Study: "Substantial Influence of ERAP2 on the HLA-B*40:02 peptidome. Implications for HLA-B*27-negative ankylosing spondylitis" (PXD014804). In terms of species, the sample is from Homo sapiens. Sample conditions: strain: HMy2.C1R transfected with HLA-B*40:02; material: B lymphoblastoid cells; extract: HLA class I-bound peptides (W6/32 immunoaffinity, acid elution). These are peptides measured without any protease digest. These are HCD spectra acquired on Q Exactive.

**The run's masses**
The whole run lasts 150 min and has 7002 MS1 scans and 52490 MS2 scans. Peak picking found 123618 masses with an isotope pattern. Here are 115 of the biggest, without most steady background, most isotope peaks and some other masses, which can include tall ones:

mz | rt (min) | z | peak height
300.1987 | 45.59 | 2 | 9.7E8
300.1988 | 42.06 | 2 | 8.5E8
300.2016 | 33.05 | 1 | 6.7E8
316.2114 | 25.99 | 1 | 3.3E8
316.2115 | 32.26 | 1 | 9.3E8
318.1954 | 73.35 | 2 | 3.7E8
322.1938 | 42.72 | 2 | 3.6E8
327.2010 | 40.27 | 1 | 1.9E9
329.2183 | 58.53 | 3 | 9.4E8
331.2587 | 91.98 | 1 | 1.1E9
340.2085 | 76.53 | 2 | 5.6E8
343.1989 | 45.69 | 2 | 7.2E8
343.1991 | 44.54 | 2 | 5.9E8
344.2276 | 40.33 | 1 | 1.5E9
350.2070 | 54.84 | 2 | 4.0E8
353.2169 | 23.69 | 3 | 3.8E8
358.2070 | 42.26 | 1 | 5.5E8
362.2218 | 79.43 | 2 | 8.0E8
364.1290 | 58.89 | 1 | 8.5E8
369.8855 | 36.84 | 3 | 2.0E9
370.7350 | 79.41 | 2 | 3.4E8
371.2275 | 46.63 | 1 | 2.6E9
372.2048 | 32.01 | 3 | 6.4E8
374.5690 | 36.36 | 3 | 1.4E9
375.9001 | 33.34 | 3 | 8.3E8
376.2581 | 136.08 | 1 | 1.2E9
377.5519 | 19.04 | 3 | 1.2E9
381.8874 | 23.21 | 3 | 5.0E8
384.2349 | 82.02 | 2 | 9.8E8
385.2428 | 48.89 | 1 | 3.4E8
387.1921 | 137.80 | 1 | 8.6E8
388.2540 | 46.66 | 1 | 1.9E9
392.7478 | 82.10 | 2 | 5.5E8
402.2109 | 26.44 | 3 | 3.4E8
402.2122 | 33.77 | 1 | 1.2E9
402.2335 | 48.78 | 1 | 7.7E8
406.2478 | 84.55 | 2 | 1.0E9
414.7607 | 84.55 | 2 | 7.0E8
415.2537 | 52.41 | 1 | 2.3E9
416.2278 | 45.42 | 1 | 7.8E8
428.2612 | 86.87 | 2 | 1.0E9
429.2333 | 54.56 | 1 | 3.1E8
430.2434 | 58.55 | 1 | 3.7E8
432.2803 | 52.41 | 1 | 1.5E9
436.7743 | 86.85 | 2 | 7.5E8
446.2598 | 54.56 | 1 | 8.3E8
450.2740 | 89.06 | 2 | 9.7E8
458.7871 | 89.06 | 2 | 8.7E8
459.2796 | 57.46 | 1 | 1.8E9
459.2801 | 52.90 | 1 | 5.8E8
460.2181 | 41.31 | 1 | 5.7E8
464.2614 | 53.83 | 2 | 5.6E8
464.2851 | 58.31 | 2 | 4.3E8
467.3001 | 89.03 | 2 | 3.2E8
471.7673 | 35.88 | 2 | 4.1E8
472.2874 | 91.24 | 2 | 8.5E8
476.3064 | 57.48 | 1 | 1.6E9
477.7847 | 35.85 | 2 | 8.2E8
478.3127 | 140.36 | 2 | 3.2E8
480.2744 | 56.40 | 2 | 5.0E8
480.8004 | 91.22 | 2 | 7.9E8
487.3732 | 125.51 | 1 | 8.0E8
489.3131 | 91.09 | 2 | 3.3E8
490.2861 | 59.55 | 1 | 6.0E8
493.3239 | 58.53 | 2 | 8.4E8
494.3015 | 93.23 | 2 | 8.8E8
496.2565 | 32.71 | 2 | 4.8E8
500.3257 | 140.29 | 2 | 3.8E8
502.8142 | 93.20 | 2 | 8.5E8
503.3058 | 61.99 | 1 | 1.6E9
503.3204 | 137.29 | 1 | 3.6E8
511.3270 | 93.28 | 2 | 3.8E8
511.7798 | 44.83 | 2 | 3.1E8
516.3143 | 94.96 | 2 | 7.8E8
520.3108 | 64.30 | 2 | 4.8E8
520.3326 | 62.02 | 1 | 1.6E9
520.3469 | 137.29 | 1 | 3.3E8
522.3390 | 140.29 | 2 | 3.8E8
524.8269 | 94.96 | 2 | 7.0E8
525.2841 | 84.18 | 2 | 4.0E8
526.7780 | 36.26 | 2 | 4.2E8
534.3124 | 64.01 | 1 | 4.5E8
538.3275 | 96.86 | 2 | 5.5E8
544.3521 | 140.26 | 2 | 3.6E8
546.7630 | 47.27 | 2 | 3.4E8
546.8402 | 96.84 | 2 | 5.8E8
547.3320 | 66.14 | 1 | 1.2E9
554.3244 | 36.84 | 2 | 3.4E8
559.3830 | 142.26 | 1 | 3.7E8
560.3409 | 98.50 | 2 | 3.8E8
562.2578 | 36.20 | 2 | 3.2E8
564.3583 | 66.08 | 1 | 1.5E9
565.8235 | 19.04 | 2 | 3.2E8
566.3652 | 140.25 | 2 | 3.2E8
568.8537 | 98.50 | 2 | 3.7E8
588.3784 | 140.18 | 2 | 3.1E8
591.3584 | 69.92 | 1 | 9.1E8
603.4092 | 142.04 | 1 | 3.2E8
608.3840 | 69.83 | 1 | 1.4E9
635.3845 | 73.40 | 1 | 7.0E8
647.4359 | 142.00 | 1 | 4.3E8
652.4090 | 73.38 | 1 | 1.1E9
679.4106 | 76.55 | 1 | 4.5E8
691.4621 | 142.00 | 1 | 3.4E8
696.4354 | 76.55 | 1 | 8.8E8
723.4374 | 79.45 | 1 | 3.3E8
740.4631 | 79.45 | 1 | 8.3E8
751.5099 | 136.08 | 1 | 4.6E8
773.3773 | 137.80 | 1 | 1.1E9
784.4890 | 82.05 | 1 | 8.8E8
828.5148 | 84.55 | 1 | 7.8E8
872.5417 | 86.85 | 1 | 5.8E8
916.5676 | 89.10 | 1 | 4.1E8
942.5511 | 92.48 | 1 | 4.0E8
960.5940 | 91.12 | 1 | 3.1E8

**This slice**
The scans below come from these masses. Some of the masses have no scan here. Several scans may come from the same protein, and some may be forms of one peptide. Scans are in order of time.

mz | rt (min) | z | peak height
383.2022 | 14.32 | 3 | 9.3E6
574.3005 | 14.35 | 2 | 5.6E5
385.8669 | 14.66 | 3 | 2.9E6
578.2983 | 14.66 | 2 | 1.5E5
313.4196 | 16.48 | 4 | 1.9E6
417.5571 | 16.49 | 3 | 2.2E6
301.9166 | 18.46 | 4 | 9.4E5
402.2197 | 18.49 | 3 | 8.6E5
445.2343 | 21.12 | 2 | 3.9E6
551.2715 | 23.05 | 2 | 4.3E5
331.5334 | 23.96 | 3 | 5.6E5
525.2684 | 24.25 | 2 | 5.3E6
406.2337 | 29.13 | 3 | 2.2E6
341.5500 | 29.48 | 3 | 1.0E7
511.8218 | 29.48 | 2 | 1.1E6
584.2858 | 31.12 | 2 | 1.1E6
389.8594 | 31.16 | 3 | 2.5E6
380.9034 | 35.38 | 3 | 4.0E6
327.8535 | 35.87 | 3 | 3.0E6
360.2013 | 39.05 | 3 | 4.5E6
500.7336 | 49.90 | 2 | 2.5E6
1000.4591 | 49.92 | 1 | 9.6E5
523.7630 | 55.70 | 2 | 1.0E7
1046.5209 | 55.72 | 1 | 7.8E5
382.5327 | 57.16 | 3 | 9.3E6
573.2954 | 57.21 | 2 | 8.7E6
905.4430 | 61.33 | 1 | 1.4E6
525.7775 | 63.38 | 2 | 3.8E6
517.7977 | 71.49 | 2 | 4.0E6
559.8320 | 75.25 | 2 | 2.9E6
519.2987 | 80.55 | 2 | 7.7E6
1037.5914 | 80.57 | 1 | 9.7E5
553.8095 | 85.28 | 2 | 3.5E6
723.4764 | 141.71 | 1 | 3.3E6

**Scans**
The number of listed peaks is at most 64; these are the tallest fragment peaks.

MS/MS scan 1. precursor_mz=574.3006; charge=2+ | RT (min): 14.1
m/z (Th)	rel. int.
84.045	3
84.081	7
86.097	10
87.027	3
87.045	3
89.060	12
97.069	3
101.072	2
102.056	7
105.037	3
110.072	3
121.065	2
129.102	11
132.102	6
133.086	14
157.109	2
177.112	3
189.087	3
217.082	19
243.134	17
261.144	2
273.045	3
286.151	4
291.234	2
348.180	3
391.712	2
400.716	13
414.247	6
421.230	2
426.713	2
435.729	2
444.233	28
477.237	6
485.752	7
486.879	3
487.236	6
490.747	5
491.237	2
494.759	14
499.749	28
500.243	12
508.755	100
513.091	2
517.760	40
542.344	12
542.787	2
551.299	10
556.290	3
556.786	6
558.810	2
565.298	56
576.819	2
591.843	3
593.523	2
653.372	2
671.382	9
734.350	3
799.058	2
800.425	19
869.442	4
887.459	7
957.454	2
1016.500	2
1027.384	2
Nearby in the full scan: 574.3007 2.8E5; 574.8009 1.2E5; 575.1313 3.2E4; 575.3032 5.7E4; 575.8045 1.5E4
Sequence: REKKEESEL
Conf.: very high
Alternatives: none
Interpreted peaks: 84.045 [imm E-H2O] | 84.081 [imm K-NH3] | 86.097 [imm L/I] | 102.056 [imm E] | 132.102 [y1] | 189.087 [internal ES-CO] | 217.082 [internal ES] | 243.134 [y2-H2O] | 261.144 [y2] | 286.151 [b2] | 348.180 [y3] | 391.712 [b6-H2O++] | 400.716 [b6++] | 414.247 [b3] | 444.233 [b7++] | 499.749 [b8-H2O++] | 500.243 [b8-NH3++] | 508.755 [b8++] | 542.344 [b4] | 565.298 [precursor-H2O++] | 653.372 [b5-H2O] | 671.382 [b5] | 734.350 [y6] | 800.425 [b6] | 869.442 [b7-H2O] | 887.459 [b7] | 1016.500 [b8]

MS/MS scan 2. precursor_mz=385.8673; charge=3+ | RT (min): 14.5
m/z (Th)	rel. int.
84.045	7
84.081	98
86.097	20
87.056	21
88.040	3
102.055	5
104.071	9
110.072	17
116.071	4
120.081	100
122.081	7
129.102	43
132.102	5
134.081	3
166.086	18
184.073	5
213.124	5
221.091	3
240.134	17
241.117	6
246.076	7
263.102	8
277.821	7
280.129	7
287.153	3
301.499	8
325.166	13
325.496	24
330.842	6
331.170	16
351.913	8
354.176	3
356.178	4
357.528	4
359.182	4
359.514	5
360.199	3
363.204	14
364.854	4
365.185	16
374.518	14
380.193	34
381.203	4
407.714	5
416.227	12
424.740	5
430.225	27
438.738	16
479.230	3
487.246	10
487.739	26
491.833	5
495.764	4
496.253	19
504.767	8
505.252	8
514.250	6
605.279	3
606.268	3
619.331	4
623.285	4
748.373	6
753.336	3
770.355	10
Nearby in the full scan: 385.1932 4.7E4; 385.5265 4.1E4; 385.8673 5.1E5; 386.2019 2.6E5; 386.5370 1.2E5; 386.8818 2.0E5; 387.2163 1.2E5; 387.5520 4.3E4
Sequence: KEKPQQHNF
Conf.: high
Alternatives: none
Interpreted peaks: 84.045 [imm E-H2O] | 84.081 [imm K-NH3] | 87.056 [imm N] | 102.055 [imm E] | 110.072 [imm H] | 120.081 [imm F] | 166.086 [y1] | 240.134 [b2-H2O] | 241.117 [b2-NH3] | 263.102 [y2-NH3] | 280.129 [y2] | 354.176 [internal PQQ] | 380.193 [precursor-NH3+++] | 430.225 [b7-NH3++] | 438.738 [b7++] | 487.246 [b8-NH3++] | 495.764 [b8++] | 505.252 [y8-H2O++] | 514.250 [y8++] | 605.279 [internal PQQHN] | 753.336 [y6-NH3] | 770.355 [y6]

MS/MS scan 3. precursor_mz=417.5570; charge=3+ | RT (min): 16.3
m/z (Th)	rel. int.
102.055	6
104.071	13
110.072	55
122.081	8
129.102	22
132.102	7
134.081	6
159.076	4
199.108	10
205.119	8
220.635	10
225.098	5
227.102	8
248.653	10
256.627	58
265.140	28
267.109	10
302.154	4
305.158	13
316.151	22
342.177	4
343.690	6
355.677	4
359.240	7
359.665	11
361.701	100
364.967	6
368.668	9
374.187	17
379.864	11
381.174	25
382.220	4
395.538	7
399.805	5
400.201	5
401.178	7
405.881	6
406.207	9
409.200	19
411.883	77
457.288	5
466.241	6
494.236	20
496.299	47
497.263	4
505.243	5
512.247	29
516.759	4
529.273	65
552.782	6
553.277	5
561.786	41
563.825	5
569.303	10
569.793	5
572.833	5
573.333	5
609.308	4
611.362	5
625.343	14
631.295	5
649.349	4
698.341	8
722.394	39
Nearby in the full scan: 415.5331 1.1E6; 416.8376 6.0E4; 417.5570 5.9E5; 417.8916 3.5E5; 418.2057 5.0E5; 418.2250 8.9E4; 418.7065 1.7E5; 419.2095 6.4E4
Sequence: KERDPEHRAL
Conf.: very high
Alternatives: none
Interpreted peaks: 102.055 [imm E] | 110.072 [imm H] | 132.102 [y1] | 199.108 [internal PE-CO] | 227.102 [internal PE] | 248.653 [y4++] | 256.627 [b4-NH3++] | 265.140 [b4++] | 359.240 [y3] | 361.701 [y6++] | 401.178 [internal ERD] | 411.883 [precursor-NH3+++] | 496.299 [y4] | 497.263 [y8++] | 512.247 [b4-NH3] | 529.273 [b4] | 552.782 [y9-H2O++] | 553.277 [y9-NH3++] | 561.786 [y9++] | 625.343 [y5] | 722.394 [y6]
Apparently also in the isolation window: HEAGVHSV/2 at m/z 418.21, with 205.119 [y2] | 267.109 [b2] | 342.177 [y3] | 494.236 [b5] | 569.303 [y6] | 631.295 [b6]

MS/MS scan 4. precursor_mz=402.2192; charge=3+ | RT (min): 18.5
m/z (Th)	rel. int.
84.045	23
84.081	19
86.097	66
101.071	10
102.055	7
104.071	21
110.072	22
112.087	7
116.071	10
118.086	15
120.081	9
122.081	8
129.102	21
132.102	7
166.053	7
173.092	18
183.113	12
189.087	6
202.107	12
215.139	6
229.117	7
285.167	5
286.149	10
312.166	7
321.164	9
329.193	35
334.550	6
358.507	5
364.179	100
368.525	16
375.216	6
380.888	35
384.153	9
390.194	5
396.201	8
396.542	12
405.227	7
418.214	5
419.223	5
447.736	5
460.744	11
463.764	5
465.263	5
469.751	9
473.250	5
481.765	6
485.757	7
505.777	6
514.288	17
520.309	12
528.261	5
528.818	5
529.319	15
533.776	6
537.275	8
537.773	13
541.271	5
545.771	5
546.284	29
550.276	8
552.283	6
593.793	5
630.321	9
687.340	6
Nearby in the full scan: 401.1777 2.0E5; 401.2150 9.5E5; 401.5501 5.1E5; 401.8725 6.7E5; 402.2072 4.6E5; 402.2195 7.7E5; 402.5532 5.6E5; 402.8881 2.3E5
Sequence: LERENIRKM[Oxidation]
Conf.: high
Alternatives: none
Interpreted peaks: 84.045 [imm E-H2O] | 84.081 [imm K-NH3] | 86.097 [imm L/I] | 102.055 [imm E] | 112.087 [imm R-NH3] | 166.053 [y1] | 215.139 [a2] | 380.888 [precursor-CH4SO+++] | 396.542 [precursor-NH3+++] | 447.736 [b7-NH3++] | 473.250 [y7-NH3++] | 481.765 [y7++] | 514.288 [y8-CH4SO++] | 520.309 [b8++] | 537.275 [y8-H2O++] | 537.773 [y8-NH3++] | 546.284 [y8++]

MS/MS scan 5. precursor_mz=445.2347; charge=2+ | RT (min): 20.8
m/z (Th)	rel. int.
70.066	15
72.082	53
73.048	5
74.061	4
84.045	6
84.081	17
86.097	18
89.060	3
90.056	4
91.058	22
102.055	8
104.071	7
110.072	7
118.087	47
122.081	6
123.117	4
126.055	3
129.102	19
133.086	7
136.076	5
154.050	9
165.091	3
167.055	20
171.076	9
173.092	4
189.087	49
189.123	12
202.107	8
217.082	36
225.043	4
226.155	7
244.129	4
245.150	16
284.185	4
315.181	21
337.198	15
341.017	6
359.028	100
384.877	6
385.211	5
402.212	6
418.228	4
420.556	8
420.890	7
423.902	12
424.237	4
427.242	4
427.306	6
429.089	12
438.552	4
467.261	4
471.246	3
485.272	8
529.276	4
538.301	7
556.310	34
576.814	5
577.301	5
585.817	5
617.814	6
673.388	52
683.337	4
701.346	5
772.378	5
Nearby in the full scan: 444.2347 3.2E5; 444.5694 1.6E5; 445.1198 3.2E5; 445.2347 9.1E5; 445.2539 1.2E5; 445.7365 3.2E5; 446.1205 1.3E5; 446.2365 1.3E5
Sequence: SEPKGTTAV
Conf.: moderate
Alternatives: none
Interpreted peaks: 70.066 [imm P] | 72.082 [imm V] | 74.061 [imm T] | 84.045 [imm E-H2O] | 84.081 [imm K-NH3] | 102.055 [imm E] | 118.087 [y1] | 189.087 [a2] | 189.123 [y2] | 217.082 [b2] | 337.198 [y7++] | 485.272 [internal PKGTT] | 556.310 [internal PKGTTA] | 673.388 [y7] | 683.337 [b7-H2O] | 701.346 [b7] | 772.378 [b8]

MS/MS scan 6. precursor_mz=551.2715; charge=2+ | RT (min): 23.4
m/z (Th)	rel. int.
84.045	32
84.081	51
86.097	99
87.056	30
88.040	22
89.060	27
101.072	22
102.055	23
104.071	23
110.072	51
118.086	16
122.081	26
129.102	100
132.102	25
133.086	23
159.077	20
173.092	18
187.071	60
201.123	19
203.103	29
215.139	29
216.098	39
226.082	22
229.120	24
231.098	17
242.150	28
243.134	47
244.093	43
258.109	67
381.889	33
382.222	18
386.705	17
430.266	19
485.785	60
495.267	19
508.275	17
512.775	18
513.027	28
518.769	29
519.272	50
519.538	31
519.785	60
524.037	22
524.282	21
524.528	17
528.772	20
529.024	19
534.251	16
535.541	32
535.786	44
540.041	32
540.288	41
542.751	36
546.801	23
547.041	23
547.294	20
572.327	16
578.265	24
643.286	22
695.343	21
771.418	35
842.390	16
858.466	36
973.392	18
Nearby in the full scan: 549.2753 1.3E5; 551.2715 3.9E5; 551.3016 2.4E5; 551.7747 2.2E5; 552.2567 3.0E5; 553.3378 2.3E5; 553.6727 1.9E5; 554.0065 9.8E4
Sequence: NESKHVM[Oxidation]QL
Conf.: very high
Alternatives: none
Interpreted peaks: 84.045 [imm E-H2O] | 84.081 [imm K-NH3] | 86.097 [imm L/I] | 87.056 [a1] | 101.072 [imm Q] | 102.055 [imm E] | 110.072 [imm H] | 132.102 [y1] | 216.098 [a2] | 226.082 [b2-H2O] | 242.150 [y2-H2O] | 243.134 [y2-NH3] | 244.093 [b2] | 519.272 [precursor-CH4SO++] | 542.751 [precursor-NH3++] | 578.265 [b5-H2O] | 695.343 [b6] | 771.418 [y6] | 842.390 [b7] | 858.466 [y7]

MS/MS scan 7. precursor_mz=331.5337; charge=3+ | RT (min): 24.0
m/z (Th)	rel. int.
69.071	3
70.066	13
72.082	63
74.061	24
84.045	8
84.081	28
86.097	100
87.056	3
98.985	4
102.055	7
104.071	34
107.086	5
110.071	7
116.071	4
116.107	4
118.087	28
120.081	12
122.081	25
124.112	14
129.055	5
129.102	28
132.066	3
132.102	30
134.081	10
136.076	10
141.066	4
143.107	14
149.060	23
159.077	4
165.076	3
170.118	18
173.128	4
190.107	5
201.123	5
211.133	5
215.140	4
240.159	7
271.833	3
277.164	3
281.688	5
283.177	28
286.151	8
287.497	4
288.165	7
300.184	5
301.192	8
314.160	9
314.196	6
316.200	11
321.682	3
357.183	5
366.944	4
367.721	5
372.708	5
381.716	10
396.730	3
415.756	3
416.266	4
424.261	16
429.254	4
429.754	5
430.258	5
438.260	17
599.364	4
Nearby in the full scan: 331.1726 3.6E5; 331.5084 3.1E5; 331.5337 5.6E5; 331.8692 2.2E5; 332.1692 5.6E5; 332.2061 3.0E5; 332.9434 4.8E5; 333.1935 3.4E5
Sequence: REGKKYIV
Conf.: high
Alternatives: none
Interpreted peaks: 72.082 [imm V] | 84.045 [imm E-H2O] | 84.081 [imm K-NH3] | 86.097 [imm L/I] | 102.055 [imm E] | 118.087 [y1] | 136.076 [imm Y] | 286.151 [b2] | 300.184 [b5++] | 372.708 [b6-H2O++] | 381.716 [b6++] | 429.254 [b7-H2O++] | 438.260 [b7++] | 599.364 [b5]

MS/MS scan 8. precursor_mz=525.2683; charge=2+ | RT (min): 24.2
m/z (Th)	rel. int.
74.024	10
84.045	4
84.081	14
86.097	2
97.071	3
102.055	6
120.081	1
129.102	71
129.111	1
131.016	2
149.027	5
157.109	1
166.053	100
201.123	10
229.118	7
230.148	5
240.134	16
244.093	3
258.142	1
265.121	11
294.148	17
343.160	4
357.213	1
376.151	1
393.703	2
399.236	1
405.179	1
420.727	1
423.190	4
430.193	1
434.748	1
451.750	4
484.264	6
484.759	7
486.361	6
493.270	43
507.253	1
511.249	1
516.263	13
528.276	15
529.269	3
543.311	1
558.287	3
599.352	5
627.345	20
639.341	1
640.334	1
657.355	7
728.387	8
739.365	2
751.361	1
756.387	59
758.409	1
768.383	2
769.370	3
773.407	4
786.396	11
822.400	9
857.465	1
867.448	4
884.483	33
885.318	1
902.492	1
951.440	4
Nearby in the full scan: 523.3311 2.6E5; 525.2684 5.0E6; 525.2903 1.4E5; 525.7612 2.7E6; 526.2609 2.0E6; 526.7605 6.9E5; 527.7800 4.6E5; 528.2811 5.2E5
Sequence: REIEVEKM[Oxidation]
Conf.: very high
Alternatives: none
Interpreted peaks: 84.045 [imm E-H2O] | 84.081 [imm K-NH3] | 86.097 [imm L/I] | 102.055 [imm E] | 129.111 [a1] | 166.053 [y1] | 201.123 [internal EV-CO] | 229.118 [internal EV] | 230.148 [y2-CH4SO] | 240.134 [internal EK-H2O] | 258.142 [internal EK] | 294.148 [y2] | 357.213 [internal VEK] | 399.236 [b3] | 405.179 [y3-H2O] | 423.190 [y3] | 493.270 [precursor-CH4SO++] | 511.249 [b4-NH3] | 516.263 [precursor-H2O++] | 528.276 [b4] | 599.352 [a5] | 627.345 [b5] | 739.365 [b6-NH3] | 756.387 [b6] | 867.448 [b7-NH3] | 884.483 [b7]

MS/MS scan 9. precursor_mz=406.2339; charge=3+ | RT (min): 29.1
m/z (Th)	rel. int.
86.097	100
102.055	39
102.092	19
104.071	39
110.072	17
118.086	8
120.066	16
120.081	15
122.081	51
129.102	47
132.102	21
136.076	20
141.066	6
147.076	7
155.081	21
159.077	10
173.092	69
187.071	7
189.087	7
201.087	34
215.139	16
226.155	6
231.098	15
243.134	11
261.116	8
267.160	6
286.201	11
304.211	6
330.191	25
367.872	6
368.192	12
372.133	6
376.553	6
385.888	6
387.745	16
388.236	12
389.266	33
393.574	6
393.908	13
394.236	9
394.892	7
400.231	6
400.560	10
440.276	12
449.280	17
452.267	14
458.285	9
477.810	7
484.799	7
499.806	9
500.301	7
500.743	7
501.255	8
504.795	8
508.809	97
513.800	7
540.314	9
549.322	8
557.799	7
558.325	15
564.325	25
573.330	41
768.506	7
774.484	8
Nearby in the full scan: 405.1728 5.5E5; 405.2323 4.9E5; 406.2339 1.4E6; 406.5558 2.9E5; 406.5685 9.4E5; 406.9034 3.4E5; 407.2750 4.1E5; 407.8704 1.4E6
Sequence: AELEKRLKET
Conf.: very high
Alternatives: none
Interpreted peaks: 86.097 [imm L/I] | 102.055 [y1-H2O] | 120.066 [y1] | 173.092 [a2] | 201.087 [b2] | 215.139 [internal EL-CO] | 231.098 [y2-H2O] | 243.134 [internal EL] | 387.745 [y6++] | 400.231 [precursor-H2O+++] | 400.560 [precursor-NH3+++] | 452.267 [y7++] | 484.799 [b8++] | 499.806 [y8-H2O++] | 500.301 [y8-NH3++] | 508.809 [y8++] | 540.314 [b9-H2O++] | 549.322 [b9++] | 564.325 [y9-H2O++] | 573.330 [y9++] | 774.484 [y6]

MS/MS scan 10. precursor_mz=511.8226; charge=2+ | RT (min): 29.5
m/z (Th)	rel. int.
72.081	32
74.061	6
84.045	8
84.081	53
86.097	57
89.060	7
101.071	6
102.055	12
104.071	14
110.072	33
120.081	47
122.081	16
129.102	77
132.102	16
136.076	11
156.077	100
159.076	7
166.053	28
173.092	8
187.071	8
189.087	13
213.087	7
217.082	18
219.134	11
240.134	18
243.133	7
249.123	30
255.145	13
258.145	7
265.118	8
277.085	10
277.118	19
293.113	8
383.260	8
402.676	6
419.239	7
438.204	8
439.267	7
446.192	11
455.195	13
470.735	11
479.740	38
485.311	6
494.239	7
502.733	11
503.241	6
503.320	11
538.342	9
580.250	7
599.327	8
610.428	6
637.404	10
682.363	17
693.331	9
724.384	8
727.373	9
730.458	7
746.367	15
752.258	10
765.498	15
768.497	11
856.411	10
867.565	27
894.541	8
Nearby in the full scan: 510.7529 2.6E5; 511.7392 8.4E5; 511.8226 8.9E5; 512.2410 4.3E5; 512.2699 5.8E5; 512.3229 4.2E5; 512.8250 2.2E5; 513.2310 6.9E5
Sequence: KEKVVALVH
Conf.: very high
Alternatives: none
Interpreted peaks: 72.081 [imm V] | 84.045 [imm E-H2O] | 84.081 [imm K-NH3] | 86.097 [imm L/I] | 102.055 [imm E] | 110.072 [imm H] | 156.077 [y1] | 240.134 [b2-H2O] | 255.145 [y2] | 258.145 [b2] | 439.267 [y4] | 485.311 [b4] | 637.404 [y6] | 765.498 [y7] | 768.497 [b7] | 867.565 [b8] | 894.541 [y8]

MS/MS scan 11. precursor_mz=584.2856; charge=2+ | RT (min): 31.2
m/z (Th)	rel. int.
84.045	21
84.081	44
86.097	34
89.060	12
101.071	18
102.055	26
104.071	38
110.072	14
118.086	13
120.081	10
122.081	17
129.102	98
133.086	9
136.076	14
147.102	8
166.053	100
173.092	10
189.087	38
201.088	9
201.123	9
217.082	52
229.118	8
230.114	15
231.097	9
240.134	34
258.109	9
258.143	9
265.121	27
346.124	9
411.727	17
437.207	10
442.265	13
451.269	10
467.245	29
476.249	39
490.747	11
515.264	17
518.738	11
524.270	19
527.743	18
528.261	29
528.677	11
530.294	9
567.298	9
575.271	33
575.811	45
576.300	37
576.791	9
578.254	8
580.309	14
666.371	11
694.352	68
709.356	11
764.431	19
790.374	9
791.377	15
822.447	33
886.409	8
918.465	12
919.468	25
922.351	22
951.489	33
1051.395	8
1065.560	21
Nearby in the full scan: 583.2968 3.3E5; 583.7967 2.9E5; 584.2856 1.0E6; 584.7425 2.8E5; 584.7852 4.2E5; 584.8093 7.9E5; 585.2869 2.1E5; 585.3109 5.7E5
Sequence: SEEKNERYL
Conf.: very high
Alternatives: none
Interpreted peaks: 84.045 [imm E-H2O] | 84.081 [imm K-NH3] | 86.097 [imm L/I] | 102.055 [imm E] | 136.076 [imm Y] | 189.087 [a2] | 217.082 [b2] | 346.124 [b3] | 411.727 [y6++] | 437.207 [b7++] | 451.269 [y3] | 467.245 [y7-H2O++] | 476.249 [y7++] | 518.738 [b8++] | 580.309 [y4] | 694.352 [y5] | 822.447 [y6] | 951.489 [y7]

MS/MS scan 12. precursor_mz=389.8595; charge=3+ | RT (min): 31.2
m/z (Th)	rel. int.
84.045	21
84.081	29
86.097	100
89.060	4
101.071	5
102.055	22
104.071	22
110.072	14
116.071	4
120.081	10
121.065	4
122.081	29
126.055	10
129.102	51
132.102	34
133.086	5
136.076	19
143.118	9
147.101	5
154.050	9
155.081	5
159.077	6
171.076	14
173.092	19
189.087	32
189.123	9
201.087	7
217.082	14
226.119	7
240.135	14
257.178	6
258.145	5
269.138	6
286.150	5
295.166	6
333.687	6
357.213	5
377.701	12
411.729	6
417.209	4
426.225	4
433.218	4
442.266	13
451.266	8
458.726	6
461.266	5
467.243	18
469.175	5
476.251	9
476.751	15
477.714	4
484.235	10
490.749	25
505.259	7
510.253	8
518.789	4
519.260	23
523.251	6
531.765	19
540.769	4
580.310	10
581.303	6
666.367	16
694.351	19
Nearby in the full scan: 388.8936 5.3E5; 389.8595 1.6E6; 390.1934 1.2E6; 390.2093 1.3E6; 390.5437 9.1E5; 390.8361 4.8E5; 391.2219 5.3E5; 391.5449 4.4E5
The same neutral mass as scan 11, at another charge and at about the same time. Shared peaks include scan 11's b2, y3, y4, y5, y6++ and y7++.
Sequence: SEEKNERYL
Conf.: very high
Alternatives: none
Interpreted peaks: 84.045 [imm E-H2O] | 84.081 [imm K-NH3] | 86.097 [imm L/I] | 102.055 [imm E] | 132.102 [y1] | 136.076 [imm Y] | 189.087 [a2] | 217.082 [b2] | 295.166 [y2] | 411.729 [y6++] | 451.266 [y3] | 467.243 [y7-H2O++] | 476.251 [y7++] | 531.765 [y8-H2O++] | 540.769 [y8++] | 580.310 [y4] | 694.351 [y5]

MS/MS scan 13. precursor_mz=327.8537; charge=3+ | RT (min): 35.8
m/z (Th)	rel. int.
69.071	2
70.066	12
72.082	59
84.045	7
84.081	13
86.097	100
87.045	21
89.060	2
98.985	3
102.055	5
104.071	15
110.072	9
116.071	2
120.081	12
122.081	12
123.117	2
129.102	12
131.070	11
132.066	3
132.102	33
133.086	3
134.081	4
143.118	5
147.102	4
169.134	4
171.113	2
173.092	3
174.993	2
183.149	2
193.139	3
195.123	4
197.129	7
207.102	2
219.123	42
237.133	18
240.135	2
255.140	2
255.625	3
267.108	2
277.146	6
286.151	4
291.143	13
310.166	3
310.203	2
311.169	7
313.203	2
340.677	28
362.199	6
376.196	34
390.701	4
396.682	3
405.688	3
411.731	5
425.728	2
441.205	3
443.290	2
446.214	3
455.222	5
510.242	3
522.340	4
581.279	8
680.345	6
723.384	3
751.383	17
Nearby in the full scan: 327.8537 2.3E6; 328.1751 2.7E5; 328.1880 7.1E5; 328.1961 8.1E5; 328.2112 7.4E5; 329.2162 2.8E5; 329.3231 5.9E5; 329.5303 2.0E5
Sequence: SERHAVAVL
Conf.: very high
Alternatives: none
Interpreted peaks: 72.082 [imm V] | 84.045 [imm E-H2O] | 86.097 [imm L/I] | 102.055 [imm E] | 110.072 [imm H] | 132.102 [y1] | 143.118 [internal AV-CO] | 171.113 [internal AV] | 255.625 [b4++] | 286.151 [internal ER] | 291.143 [b5++] | 340.677 [b6++] | 376.196 [b7++] | 425.728 [b8++] | 510.242 [b4] | 581.279 [b5] | 680.345 [b6] | 751.383 [b7]

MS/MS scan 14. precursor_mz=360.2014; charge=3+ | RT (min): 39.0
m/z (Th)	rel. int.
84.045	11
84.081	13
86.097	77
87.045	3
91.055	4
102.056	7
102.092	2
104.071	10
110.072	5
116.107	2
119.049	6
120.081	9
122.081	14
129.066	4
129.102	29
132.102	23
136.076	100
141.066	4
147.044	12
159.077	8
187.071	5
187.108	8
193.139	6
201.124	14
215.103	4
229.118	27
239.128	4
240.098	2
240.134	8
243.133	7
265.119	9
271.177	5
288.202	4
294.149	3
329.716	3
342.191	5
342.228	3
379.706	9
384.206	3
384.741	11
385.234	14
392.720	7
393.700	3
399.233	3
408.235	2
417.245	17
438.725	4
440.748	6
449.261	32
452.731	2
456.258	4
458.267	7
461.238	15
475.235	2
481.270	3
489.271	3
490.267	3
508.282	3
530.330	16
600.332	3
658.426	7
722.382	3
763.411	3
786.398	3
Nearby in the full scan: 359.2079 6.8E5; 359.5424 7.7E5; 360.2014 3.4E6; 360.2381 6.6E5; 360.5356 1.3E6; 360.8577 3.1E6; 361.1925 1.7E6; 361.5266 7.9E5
Sequence: YEQKIERL
Conf.: very high
Alternatives: none
Interpreted peaks: 84.045 [imm E-H2O] | 84.081 [imm K-NH3] | 86.097 [imm L/I] | 102.056 [imm E] | 132.102 [y1] | 136.076 [imm Y] | 243.133 [internal IE] | 265.119 [a2] | 271.177 [y2-NH3] | 288.202 [y2] | 329.716 [y5++] | 384.741 [y6-H2O++] | 385.234 [y6-NH3++] | 399.233 [y3-H2O] | 417.245 [y3] | 449.261 [y7-H2O++] | 458.267 [y7++] | 530.330 [y4] | 658.426 [y5]

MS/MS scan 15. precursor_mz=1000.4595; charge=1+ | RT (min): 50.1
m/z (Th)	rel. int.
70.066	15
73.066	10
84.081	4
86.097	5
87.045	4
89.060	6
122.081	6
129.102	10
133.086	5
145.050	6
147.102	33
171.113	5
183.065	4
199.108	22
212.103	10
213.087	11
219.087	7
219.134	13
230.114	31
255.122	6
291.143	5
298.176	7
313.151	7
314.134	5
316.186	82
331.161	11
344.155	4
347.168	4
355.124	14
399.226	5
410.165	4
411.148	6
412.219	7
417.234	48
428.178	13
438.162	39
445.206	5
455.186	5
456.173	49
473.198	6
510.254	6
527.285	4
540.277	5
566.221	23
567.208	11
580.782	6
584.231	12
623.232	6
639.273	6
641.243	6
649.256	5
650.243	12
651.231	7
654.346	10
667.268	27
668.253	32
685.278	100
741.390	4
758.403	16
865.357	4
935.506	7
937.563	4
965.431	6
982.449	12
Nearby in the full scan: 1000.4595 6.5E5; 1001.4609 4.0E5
Sequence: [Gln->pyro-Glu]-QENTQTPTV
Conf.: very high
Alternatives: none
Interpreted peaks: 70.066 [imm P] | 171.113 [internal TP-CO] | 199.108 [internal TP] | 212.103 [internal TQ-H2O] | 213.087 [a2] | 219.134 [y2] | 230.114 [internal TQ] | 298.176 [y3-H2O] | 313.151 [internal TQT-H2O] | 316.186 [y3] | 331.161 [internal TQT] | 344.155 [internal NTQ] | 355.124 [b3] | 399.226 [y4-H2O] | 417.234 [y4] | 428.178 [a4] | 438.162 [b4-H2O] | 445.206 [internal NTQT] | 456.173 [b4] | 473.198 [internal ENTQ] | 527.285 [y5-H2O] | 566.221 [b5-H2O] | 567.208 [b5-NH3] | 584.231 [b5] | 667.268 [b6-H2O] | 668.253 [b6-NH3] | 685.278 [b6] | 982.449 [precursor-H2O]

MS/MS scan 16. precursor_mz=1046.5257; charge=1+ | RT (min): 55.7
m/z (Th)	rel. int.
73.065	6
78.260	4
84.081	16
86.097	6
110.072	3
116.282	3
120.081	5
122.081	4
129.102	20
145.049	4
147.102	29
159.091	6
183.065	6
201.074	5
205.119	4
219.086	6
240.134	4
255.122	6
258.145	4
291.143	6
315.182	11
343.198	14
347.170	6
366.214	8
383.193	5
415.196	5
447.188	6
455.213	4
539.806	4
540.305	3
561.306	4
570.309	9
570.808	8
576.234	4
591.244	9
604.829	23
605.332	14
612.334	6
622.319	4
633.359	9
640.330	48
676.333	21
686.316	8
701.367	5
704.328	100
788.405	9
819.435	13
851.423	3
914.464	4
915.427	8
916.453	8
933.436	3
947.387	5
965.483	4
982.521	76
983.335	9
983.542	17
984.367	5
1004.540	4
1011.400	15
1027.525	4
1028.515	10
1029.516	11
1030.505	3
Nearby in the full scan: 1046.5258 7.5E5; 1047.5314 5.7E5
Sequence: KEGM[Oxidation]EIPNL
Conf.: high
Alternatives: none
Interpreted peaks: 84.081 [imm K-NH3] | 86.097 [imm L/I] | 258.145 [b2] | 343.198 [y3] | 447.188 [internal GM[Oxidation]EI] | 591.244 [b5] | 640.330 [b6-CH4SO] | 676.333 [a6] | 686.316 [b6-H2O] | 704.328 [b6] | 851.423 [b8-CH4SO] | 915.427 [b8] | 982.521 [precursor-CH4SO] | 1028.515 [precursor-H2O] | 1029.516 [precursor-H2O isotope]

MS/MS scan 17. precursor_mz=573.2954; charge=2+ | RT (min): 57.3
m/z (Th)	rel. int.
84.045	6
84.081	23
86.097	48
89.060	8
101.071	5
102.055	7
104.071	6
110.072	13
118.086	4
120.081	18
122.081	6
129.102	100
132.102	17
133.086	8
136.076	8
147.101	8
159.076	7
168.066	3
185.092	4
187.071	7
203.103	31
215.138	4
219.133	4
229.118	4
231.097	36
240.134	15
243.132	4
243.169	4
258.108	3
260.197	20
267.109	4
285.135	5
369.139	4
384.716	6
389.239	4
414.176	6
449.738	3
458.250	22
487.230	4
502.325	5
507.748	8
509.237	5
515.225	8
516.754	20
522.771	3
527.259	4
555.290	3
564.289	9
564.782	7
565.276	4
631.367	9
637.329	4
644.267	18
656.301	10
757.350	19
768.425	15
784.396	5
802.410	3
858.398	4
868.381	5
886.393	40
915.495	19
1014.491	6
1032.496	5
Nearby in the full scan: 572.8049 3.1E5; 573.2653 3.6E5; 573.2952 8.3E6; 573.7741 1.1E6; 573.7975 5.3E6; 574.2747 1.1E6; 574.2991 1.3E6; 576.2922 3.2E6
Sequence: TEFHELEKI
Conf.: very high
Alternatives: none
Interpreted peaks: 84.045 [imm E-H2O] | 84.081 [imm K-NH3] | 86.097 [imm L/I] | 102.055 [imm E] | 110.072 [imm H] | 120.081 [imm F] | 132.102 [y1] | 203.103 [a2] | 215.138 [internal EL-CO] | 231.097 [b2] | 243.132 [internal EL] | 243.169 [y2-NH3] | 260.197 [y2] | 267.109 [internal HE] | 285.135 [internal FH] | 384.716 [y6++] | 389.239 [y3] | 414.176 [internal EFH] | 449.738 [y7-NH3++] | 458.250 [y7++] | 487.230 [a4] | 502.325 [y4] | 507.748 [b8++] | 509.237 [internal HELE] | 515.225 [b4] | 522.771 [y8++] | 527.259 [internal FHEL] | 564.289 [precursor-H2O++] | 564.782 [precursor-NH3++] | 631.367 [y5] | 644.267 [b5] | 757.350 [b6] | 768.425 [y6] | 858.398 [a7] | 868.381 [b7-H2O] | 886.393 [b7] | 915.495 [y7] | 1014.491 [b8]

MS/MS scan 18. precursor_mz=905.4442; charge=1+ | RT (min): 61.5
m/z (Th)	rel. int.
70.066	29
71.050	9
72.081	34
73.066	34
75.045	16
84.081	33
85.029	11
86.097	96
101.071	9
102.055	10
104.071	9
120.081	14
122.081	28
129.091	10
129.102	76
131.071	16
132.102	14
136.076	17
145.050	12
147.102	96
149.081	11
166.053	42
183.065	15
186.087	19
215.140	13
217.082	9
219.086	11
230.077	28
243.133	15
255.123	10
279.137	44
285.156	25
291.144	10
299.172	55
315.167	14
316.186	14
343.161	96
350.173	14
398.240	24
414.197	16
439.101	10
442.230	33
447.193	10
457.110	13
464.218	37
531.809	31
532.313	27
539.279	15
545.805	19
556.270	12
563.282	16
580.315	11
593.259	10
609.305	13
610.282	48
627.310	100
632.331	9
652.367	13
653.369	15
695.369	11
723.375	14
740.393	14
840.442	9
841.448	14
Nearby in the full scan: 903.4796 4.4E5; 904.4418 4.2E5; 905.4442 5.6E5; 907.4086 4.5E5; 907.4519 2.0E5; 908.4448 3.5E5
Sequence: NDIVNAIM[Oxidation]
Conf.: very high
Alternatives: none
Interpreted peaks: 72.081 [imm V] | 86.097 [imm L/I] | 102.055 [y1-CH4SO] | 166.053 [y1] | 186.087 [internal NA] | 215.140 [y2-CH4SO] | 230.077 [b2] | 279.137 [y2] | 285.156 [internal VNA] | 299.172 [internal NAI] | 315.167 [a3] | 343.161 [b3] | 350.173 [y3] | 398.240 [internal IVNA] | 442.230 [b4] | 447.193 [y4-NH3] | 464.218 [y4] | 556.270 [b5] | 563.282 [y5] | 609.305 [b6-H2O] | 610.282 [b6-NH3] | 627.310 [b6] | 740.393 [b7]

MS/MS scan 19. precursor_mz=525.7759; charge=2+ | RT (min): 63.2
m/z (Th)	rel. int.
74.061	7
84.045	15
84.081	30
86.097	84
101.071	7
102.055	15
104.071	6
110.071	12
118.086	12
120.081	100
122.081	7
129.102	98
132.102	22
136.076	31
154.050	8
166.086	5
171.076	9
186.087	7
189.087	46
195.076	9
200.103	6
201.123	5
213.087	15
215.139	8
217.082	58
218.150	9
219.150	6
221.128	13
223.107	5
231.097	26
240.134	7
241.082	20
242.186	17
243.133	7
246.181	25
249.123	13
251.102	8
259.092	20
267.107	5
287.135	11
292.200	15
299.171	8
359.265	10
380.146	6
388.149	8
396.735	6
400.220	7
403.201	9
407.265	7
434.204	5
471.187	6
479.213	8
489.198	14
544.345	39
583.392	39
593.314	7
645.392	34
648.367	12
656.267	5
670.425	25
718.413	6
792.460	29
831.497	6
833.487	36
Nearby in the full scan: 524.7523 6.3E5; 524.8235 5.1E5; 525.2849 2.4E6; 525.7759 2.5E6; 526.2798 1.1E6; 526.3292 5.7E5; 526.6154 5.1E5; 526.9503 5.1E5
Sequence: EEFTGQLKV
Conf.: very high
Alternatives: none
Interpreted peaks: 74.061 [imm T] | 84.045 [imm E-H2O] | 84.081 [imm K-NH3] | 86.097 [imm L/I] | 101.071 [imm Q] | 102.055 [a1] | 118.086 [y1] | 120.081 [imm F] | 231.097 [a2] | 241.082 [b2-H2O] | 246.181 [y2] | 259.092 [b2] | 287.135 [internal TGQ] | 299.171 [internal GQL] | 359.265 [y3] | 388.149 [b3-H2O] | 396.735 [y7++] | 400.220 [internal TGQL] | 434.204 [internal FTGQ] | 489.198 [b4-H2O] | 544.345 [y5] | 645.392 [y6] | 792.460 [y7]

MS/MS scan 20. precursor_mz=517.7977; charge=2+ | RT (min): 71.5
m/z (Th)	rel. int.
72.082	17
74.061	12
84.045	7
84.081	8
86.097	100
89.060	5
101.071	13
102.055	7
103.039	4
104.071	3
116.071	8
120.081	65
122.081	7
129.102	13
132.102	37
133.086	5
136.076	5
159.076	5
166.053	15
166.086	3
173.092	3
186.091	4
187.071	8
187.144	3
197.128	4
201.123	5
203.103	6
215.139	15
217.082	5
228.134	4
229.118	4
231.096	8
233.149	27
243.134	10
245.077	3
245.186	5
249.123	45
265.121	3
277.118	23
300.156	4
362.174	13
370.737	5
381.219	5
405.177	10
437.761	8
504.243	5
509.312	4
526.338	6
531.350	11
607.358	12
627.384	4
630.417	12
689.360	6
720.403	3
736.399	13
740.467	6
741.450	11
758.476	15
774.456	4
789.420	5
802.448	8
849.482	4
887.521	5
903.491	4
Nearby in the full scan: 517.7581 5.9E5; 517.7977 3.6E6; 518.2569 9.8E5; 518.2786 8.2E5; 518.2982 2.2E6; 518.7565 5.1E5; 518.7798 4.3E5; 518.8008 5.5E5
Sequence: FEQVKGITL
Conf.: very high
Alternatives: none
Interpreted peaks: 72.082 [imm V] | 74.061 [imm T] | 84.045 [imm E-H2O] | 84.081 [imm K-NH3] | 86.097 [imm L/I] | 101.071 [imm Q] | 102.055 [imm E] | 120.081 [imm F] | 132.102 [y1] | 215.139 [y2-H2O] | 228.134 [internal QV] | 233.149 [y2] | 249.123 [a2] | 277.118 [b2] | 370.737 [y7-H2O++] | 405.177 [b3] | 504.243 [b4] | 531.350 [y5] | 630.417 [y6] | 689.360 [b6] | 740.467 [y7-H2O] | 741.450 [y7-NH3] | 758.476 [y7] | 774.456 [a7] | 802.448 [b7] | 887.521 [y8] | 903.491 [b8]

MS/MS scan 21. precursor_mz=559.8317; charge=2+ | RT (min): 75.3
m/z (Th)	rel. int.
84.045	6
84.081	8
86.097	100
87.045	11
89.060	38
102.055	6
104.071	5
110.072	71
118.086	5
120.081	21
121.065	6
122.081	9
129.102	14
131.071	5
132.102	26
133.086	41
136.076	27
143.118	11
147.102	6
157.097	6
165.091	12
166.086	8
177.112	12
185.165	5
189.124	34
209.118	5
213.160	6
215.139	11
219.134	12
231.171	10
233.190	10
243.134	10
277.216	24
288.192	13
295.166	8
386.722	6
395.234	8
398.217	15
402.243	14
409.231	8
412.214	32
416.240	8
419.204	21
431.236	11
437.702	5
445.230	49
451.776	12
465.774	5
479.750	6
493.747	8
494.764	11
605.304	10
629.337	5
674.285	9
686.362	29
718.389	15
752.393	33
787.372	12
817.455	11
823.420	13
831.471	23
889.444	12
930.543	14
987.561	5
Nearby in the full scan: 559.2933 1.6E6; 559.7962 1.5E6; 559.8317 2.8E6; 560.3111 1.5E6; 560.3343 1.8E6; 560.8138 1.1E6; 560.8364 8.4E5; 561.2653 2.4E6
Sequence: LHEQPLLVGI
Conf.: moderate
Alternatives: none
Interpreted peaks: 84.045 [imm E-H2O] | 86.097 [imm L/I] | 102.055 [imm E] | 110.072 [imm H] | 132.102 [y1] | 189.124 [y2] | 288.192 [y3] | 416.240 [b7++] | 465.774 [b8++] | 605.304 [b5] | 718.389 [b6] | 831.471 [b7] | 930.543 [b8] | 987.561 [b9]

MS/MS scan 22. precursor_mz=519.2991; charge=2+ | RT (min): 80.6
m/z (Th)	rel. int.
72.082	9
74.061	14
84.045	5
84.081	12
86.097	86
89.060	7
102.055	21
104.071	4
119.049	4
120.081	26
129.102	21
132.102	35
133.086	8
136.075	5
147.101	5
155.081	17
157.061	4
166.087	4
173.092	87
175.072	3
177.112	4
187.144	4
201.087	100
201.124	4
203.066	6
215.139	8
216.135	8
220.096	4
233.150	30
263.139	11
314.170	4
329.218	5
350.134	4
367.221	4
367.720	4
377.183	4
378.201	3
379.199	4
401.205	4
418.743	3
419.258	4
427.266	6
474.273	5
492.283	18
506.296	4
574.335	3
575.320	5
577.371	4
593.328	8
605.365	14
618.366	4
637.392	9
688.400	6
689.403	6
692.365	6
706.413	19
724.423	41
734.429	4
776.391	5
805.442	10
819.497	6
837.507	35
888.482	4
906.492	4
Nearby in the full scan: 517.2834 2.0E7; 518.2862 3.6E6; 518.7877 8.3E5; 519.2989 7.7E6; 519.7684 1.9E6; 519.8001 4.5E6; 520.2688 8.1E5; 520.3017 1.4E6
Sequence: AEISKYLTL
Conf.: very high
Alternatives: none
Interpreted peaks: 74.061 [imm T] | 84.045 [imm E-H2O] | 84.081 [imm K-NH3] | 86.097 [imm L/I] | 102.055 [imm E] | 132.102 [y1] | 136.075 [imm Y] | 173.092 [a2] | 201.087 [b2] | 201.124 [internal IS] | 215.139 [y2-H2O] | 216.135 [internal SK] | 233.150 [y2] | 314.170 [b3] | 329.218 [internal ISK] | 378.201 [internal YLT] | 379.199 [internal SKY] | 401.205 [b4] | 419.258 [y7++] | 492.283 [internal ISKY] | 506.296 [internal KYLT] | 637.392 [y5] | 692.365 [b6] | 706.413 [y6-H2O] | 724.423 [y6] | 805.442 [b7] | 819.497 [y7-H2O] | 837.507 [y7] | 888.482 [b8-H2O] | 906.492 [b8]

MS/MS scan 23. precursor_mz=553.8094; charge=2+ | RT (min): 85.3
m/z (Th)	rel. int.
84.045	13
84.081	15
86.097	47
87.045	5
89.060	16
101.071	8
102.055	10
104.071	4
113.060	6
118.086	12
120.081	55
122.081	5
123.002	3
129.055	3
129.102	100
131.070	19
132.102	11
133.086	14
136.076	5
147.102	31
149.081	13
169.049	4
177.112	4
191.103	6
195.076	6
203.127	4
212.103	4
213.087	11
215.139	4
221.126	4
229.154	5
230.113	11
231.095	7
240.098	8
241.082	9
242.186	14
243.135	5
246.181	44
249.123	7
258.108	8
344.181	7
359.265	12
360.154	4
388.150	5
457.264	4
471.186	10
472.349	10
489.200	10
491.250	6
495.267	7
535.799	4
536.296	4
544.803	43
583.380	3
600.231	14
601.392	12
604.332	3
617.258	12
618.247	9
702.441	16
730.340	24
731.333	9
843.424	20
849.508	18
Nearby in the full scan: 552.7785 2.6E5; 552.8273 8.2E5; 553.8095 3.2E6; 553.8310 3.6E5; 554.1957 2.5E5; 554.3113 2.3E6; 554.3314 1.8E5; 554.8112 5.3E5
Sequence: QEFTELLKV
Conf.: very high
Alternatives: none
Interpreted peaks: 84.045 [imm E-H2O] | 84.081 [imm K-NH3] | 86.097 [imm L/I] | 101.071 [a1] | 102.055 [imm E] | 118.086 [y1] | 120.081 [imm F] | 213.087 [internal TE-H2O] | 215.139 [internal EL-CO] | 229.154 [y2-NH3] | 230.113 [a2] | 231.095 [internal TE] | 240.098 [b2-H2O] | 241.082 [b2-NH3] | 242.186 [internal LK] | 243.135 [internal EL] | 246.181 [y2] | 249.123 [internal FT] | 258.108 [b2] | 344.181 [internal TEL] | 359.265 [y3] | 388.150 [b3-NH3] | 457.264 [internal TELL] | 472.349 [y4] | 489.200 [b4-NH3] | 491.250 [internal FTEL] | 495.267 [b8++] | 544.803 [precursor-H2O++] | 583.380 [y5-H2O] | 601.392 [y5] | 617.258 [b5-H2O] | 618.247 [b5-NH3] | 702.441 [y6] | 730.340 [b6-H2O] | 843.424 [b7-H2O] | 849.508 [y7]

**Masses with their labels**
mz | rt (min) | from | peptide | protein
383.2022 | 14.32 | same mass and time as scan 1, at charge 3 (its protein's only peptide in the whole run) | REKKEESEL | KLF6 (rests on one peptide)
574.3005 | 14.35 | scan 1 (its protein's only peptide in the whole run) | REKKEESEL | KLF6 (rests on one peptide)
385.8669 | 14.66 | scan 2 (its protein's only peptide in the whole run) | KEKPQQHNF | TBL2 (rests on one peptide)
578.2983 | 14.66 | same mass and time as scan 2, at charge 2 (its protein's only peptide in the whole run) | KEKPQQHNF | TBL2 (rests on one peptide)
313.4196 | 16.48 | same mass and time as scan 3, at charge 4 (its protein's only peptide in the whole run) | KERDPEHRAL | VKORC1L1 (rests on one peptide)
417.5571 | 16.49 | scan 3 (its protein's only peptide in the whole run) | KERDPEHRAL | VKORC1L1 (rests on one peptide)
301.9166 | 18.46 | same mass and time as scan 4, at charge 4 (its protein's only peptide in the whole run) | LERENIRKM[Oxidation] | FAM136A (rests on one peptide)
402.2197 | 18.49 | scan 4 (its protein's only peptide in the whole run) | LERENIRKM[Oxidation] | FAM136A (rests on one peptide)
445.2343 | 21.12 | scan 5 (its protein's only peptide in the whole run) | SEPKGTTAV (uncertain) | SHQ1, if the peptide is right (rests on one peptide)
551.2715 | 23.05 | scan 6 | NESKHVM[Oxidation]QL | ARID2
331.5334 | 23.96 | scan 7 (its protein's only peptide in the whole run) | REGKKYIV | PUS7 (rests on one peptide)
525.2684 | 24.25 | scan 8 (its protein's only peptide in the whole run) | REIEVEKM[Oxidation] | CHTF18 (rests on one peptide)
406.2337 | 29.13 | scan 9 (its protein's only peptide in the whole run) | AELEKRLKET | PARN (rests on one peptide)
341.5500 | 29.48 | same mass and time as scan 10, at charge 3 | KEKVVALVH | IL32
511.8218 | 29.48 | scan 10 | KEKVVALVH | IL32
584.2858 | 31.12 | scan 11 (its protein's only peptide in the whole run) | SEEKNERYL | ARHGEF7 (rests on one peptide)
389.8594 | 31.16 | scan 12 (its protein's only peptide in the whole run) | SEEKNERYL | ARHGEF7 (rests on one peptide)
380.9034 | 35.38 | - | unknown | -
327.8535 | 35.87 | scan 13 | SERHAVAVL | SMARCAL1
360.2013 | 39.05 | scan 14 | YEQKIERL | SYNE2
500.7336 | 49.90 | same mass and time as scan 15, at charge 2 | [Gln->pyro-Glu]-QENTQTPTV | NACA (or a close relative)
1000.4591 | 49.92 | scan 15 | [Gln->pyro-Glu]-QENTQTPTV | NACA (or a close relative)
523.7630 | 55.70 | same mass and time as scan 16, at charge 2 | KEGM[Oxidation]EIPNL | VPS41
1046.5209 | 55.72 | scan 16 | KEGM[Oxidation]EIPNL | VPS41
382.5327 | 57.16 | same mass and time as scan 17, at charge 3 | TEFHELEKI | WEE1
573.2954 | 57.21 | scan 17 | TEFHELEKI | WEE1
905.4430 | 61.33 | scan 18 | NDIVNAIM[Oxidation] | NACA (or a close relative)
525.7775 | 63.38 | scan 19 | EEFTGQLKV | SYNE2
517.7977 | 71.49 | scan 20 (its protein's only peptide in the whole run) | FEQVKGITL | ACSL1 (rests on one peptide)
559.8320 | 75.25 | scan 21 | LHEQPLLVGI (uncertain) | -
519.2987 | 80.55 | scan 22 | AEISKYLTL | ARL5B
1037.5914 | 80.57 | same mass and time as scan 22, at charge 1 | AEISKYLTL | ARL5B
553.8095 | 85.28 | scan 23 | QEFTELLKV | WEE1
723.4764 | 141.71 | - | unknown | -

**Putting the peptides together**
- Scans 14 and 19: 2 peptides of Nesprin-2 (SYNE2, Q8WXH0). These scans cover residues 727-735 and 1022-1029 of its 6885 residues.
- Scans 15 and 18: 2 peptides of Nascent polypeptide-associated complex subunit alpha (NACA, Q13765). These scans cover residues 154-162 and 204-211 of its 215 residues. Each could also come from a close relative.
- Scans 17 and 23: 2 peptides of Wee1-like protein kinase (WEE1, P30291). These scans cover residues 297-305 and 540-548 of its 646 residues.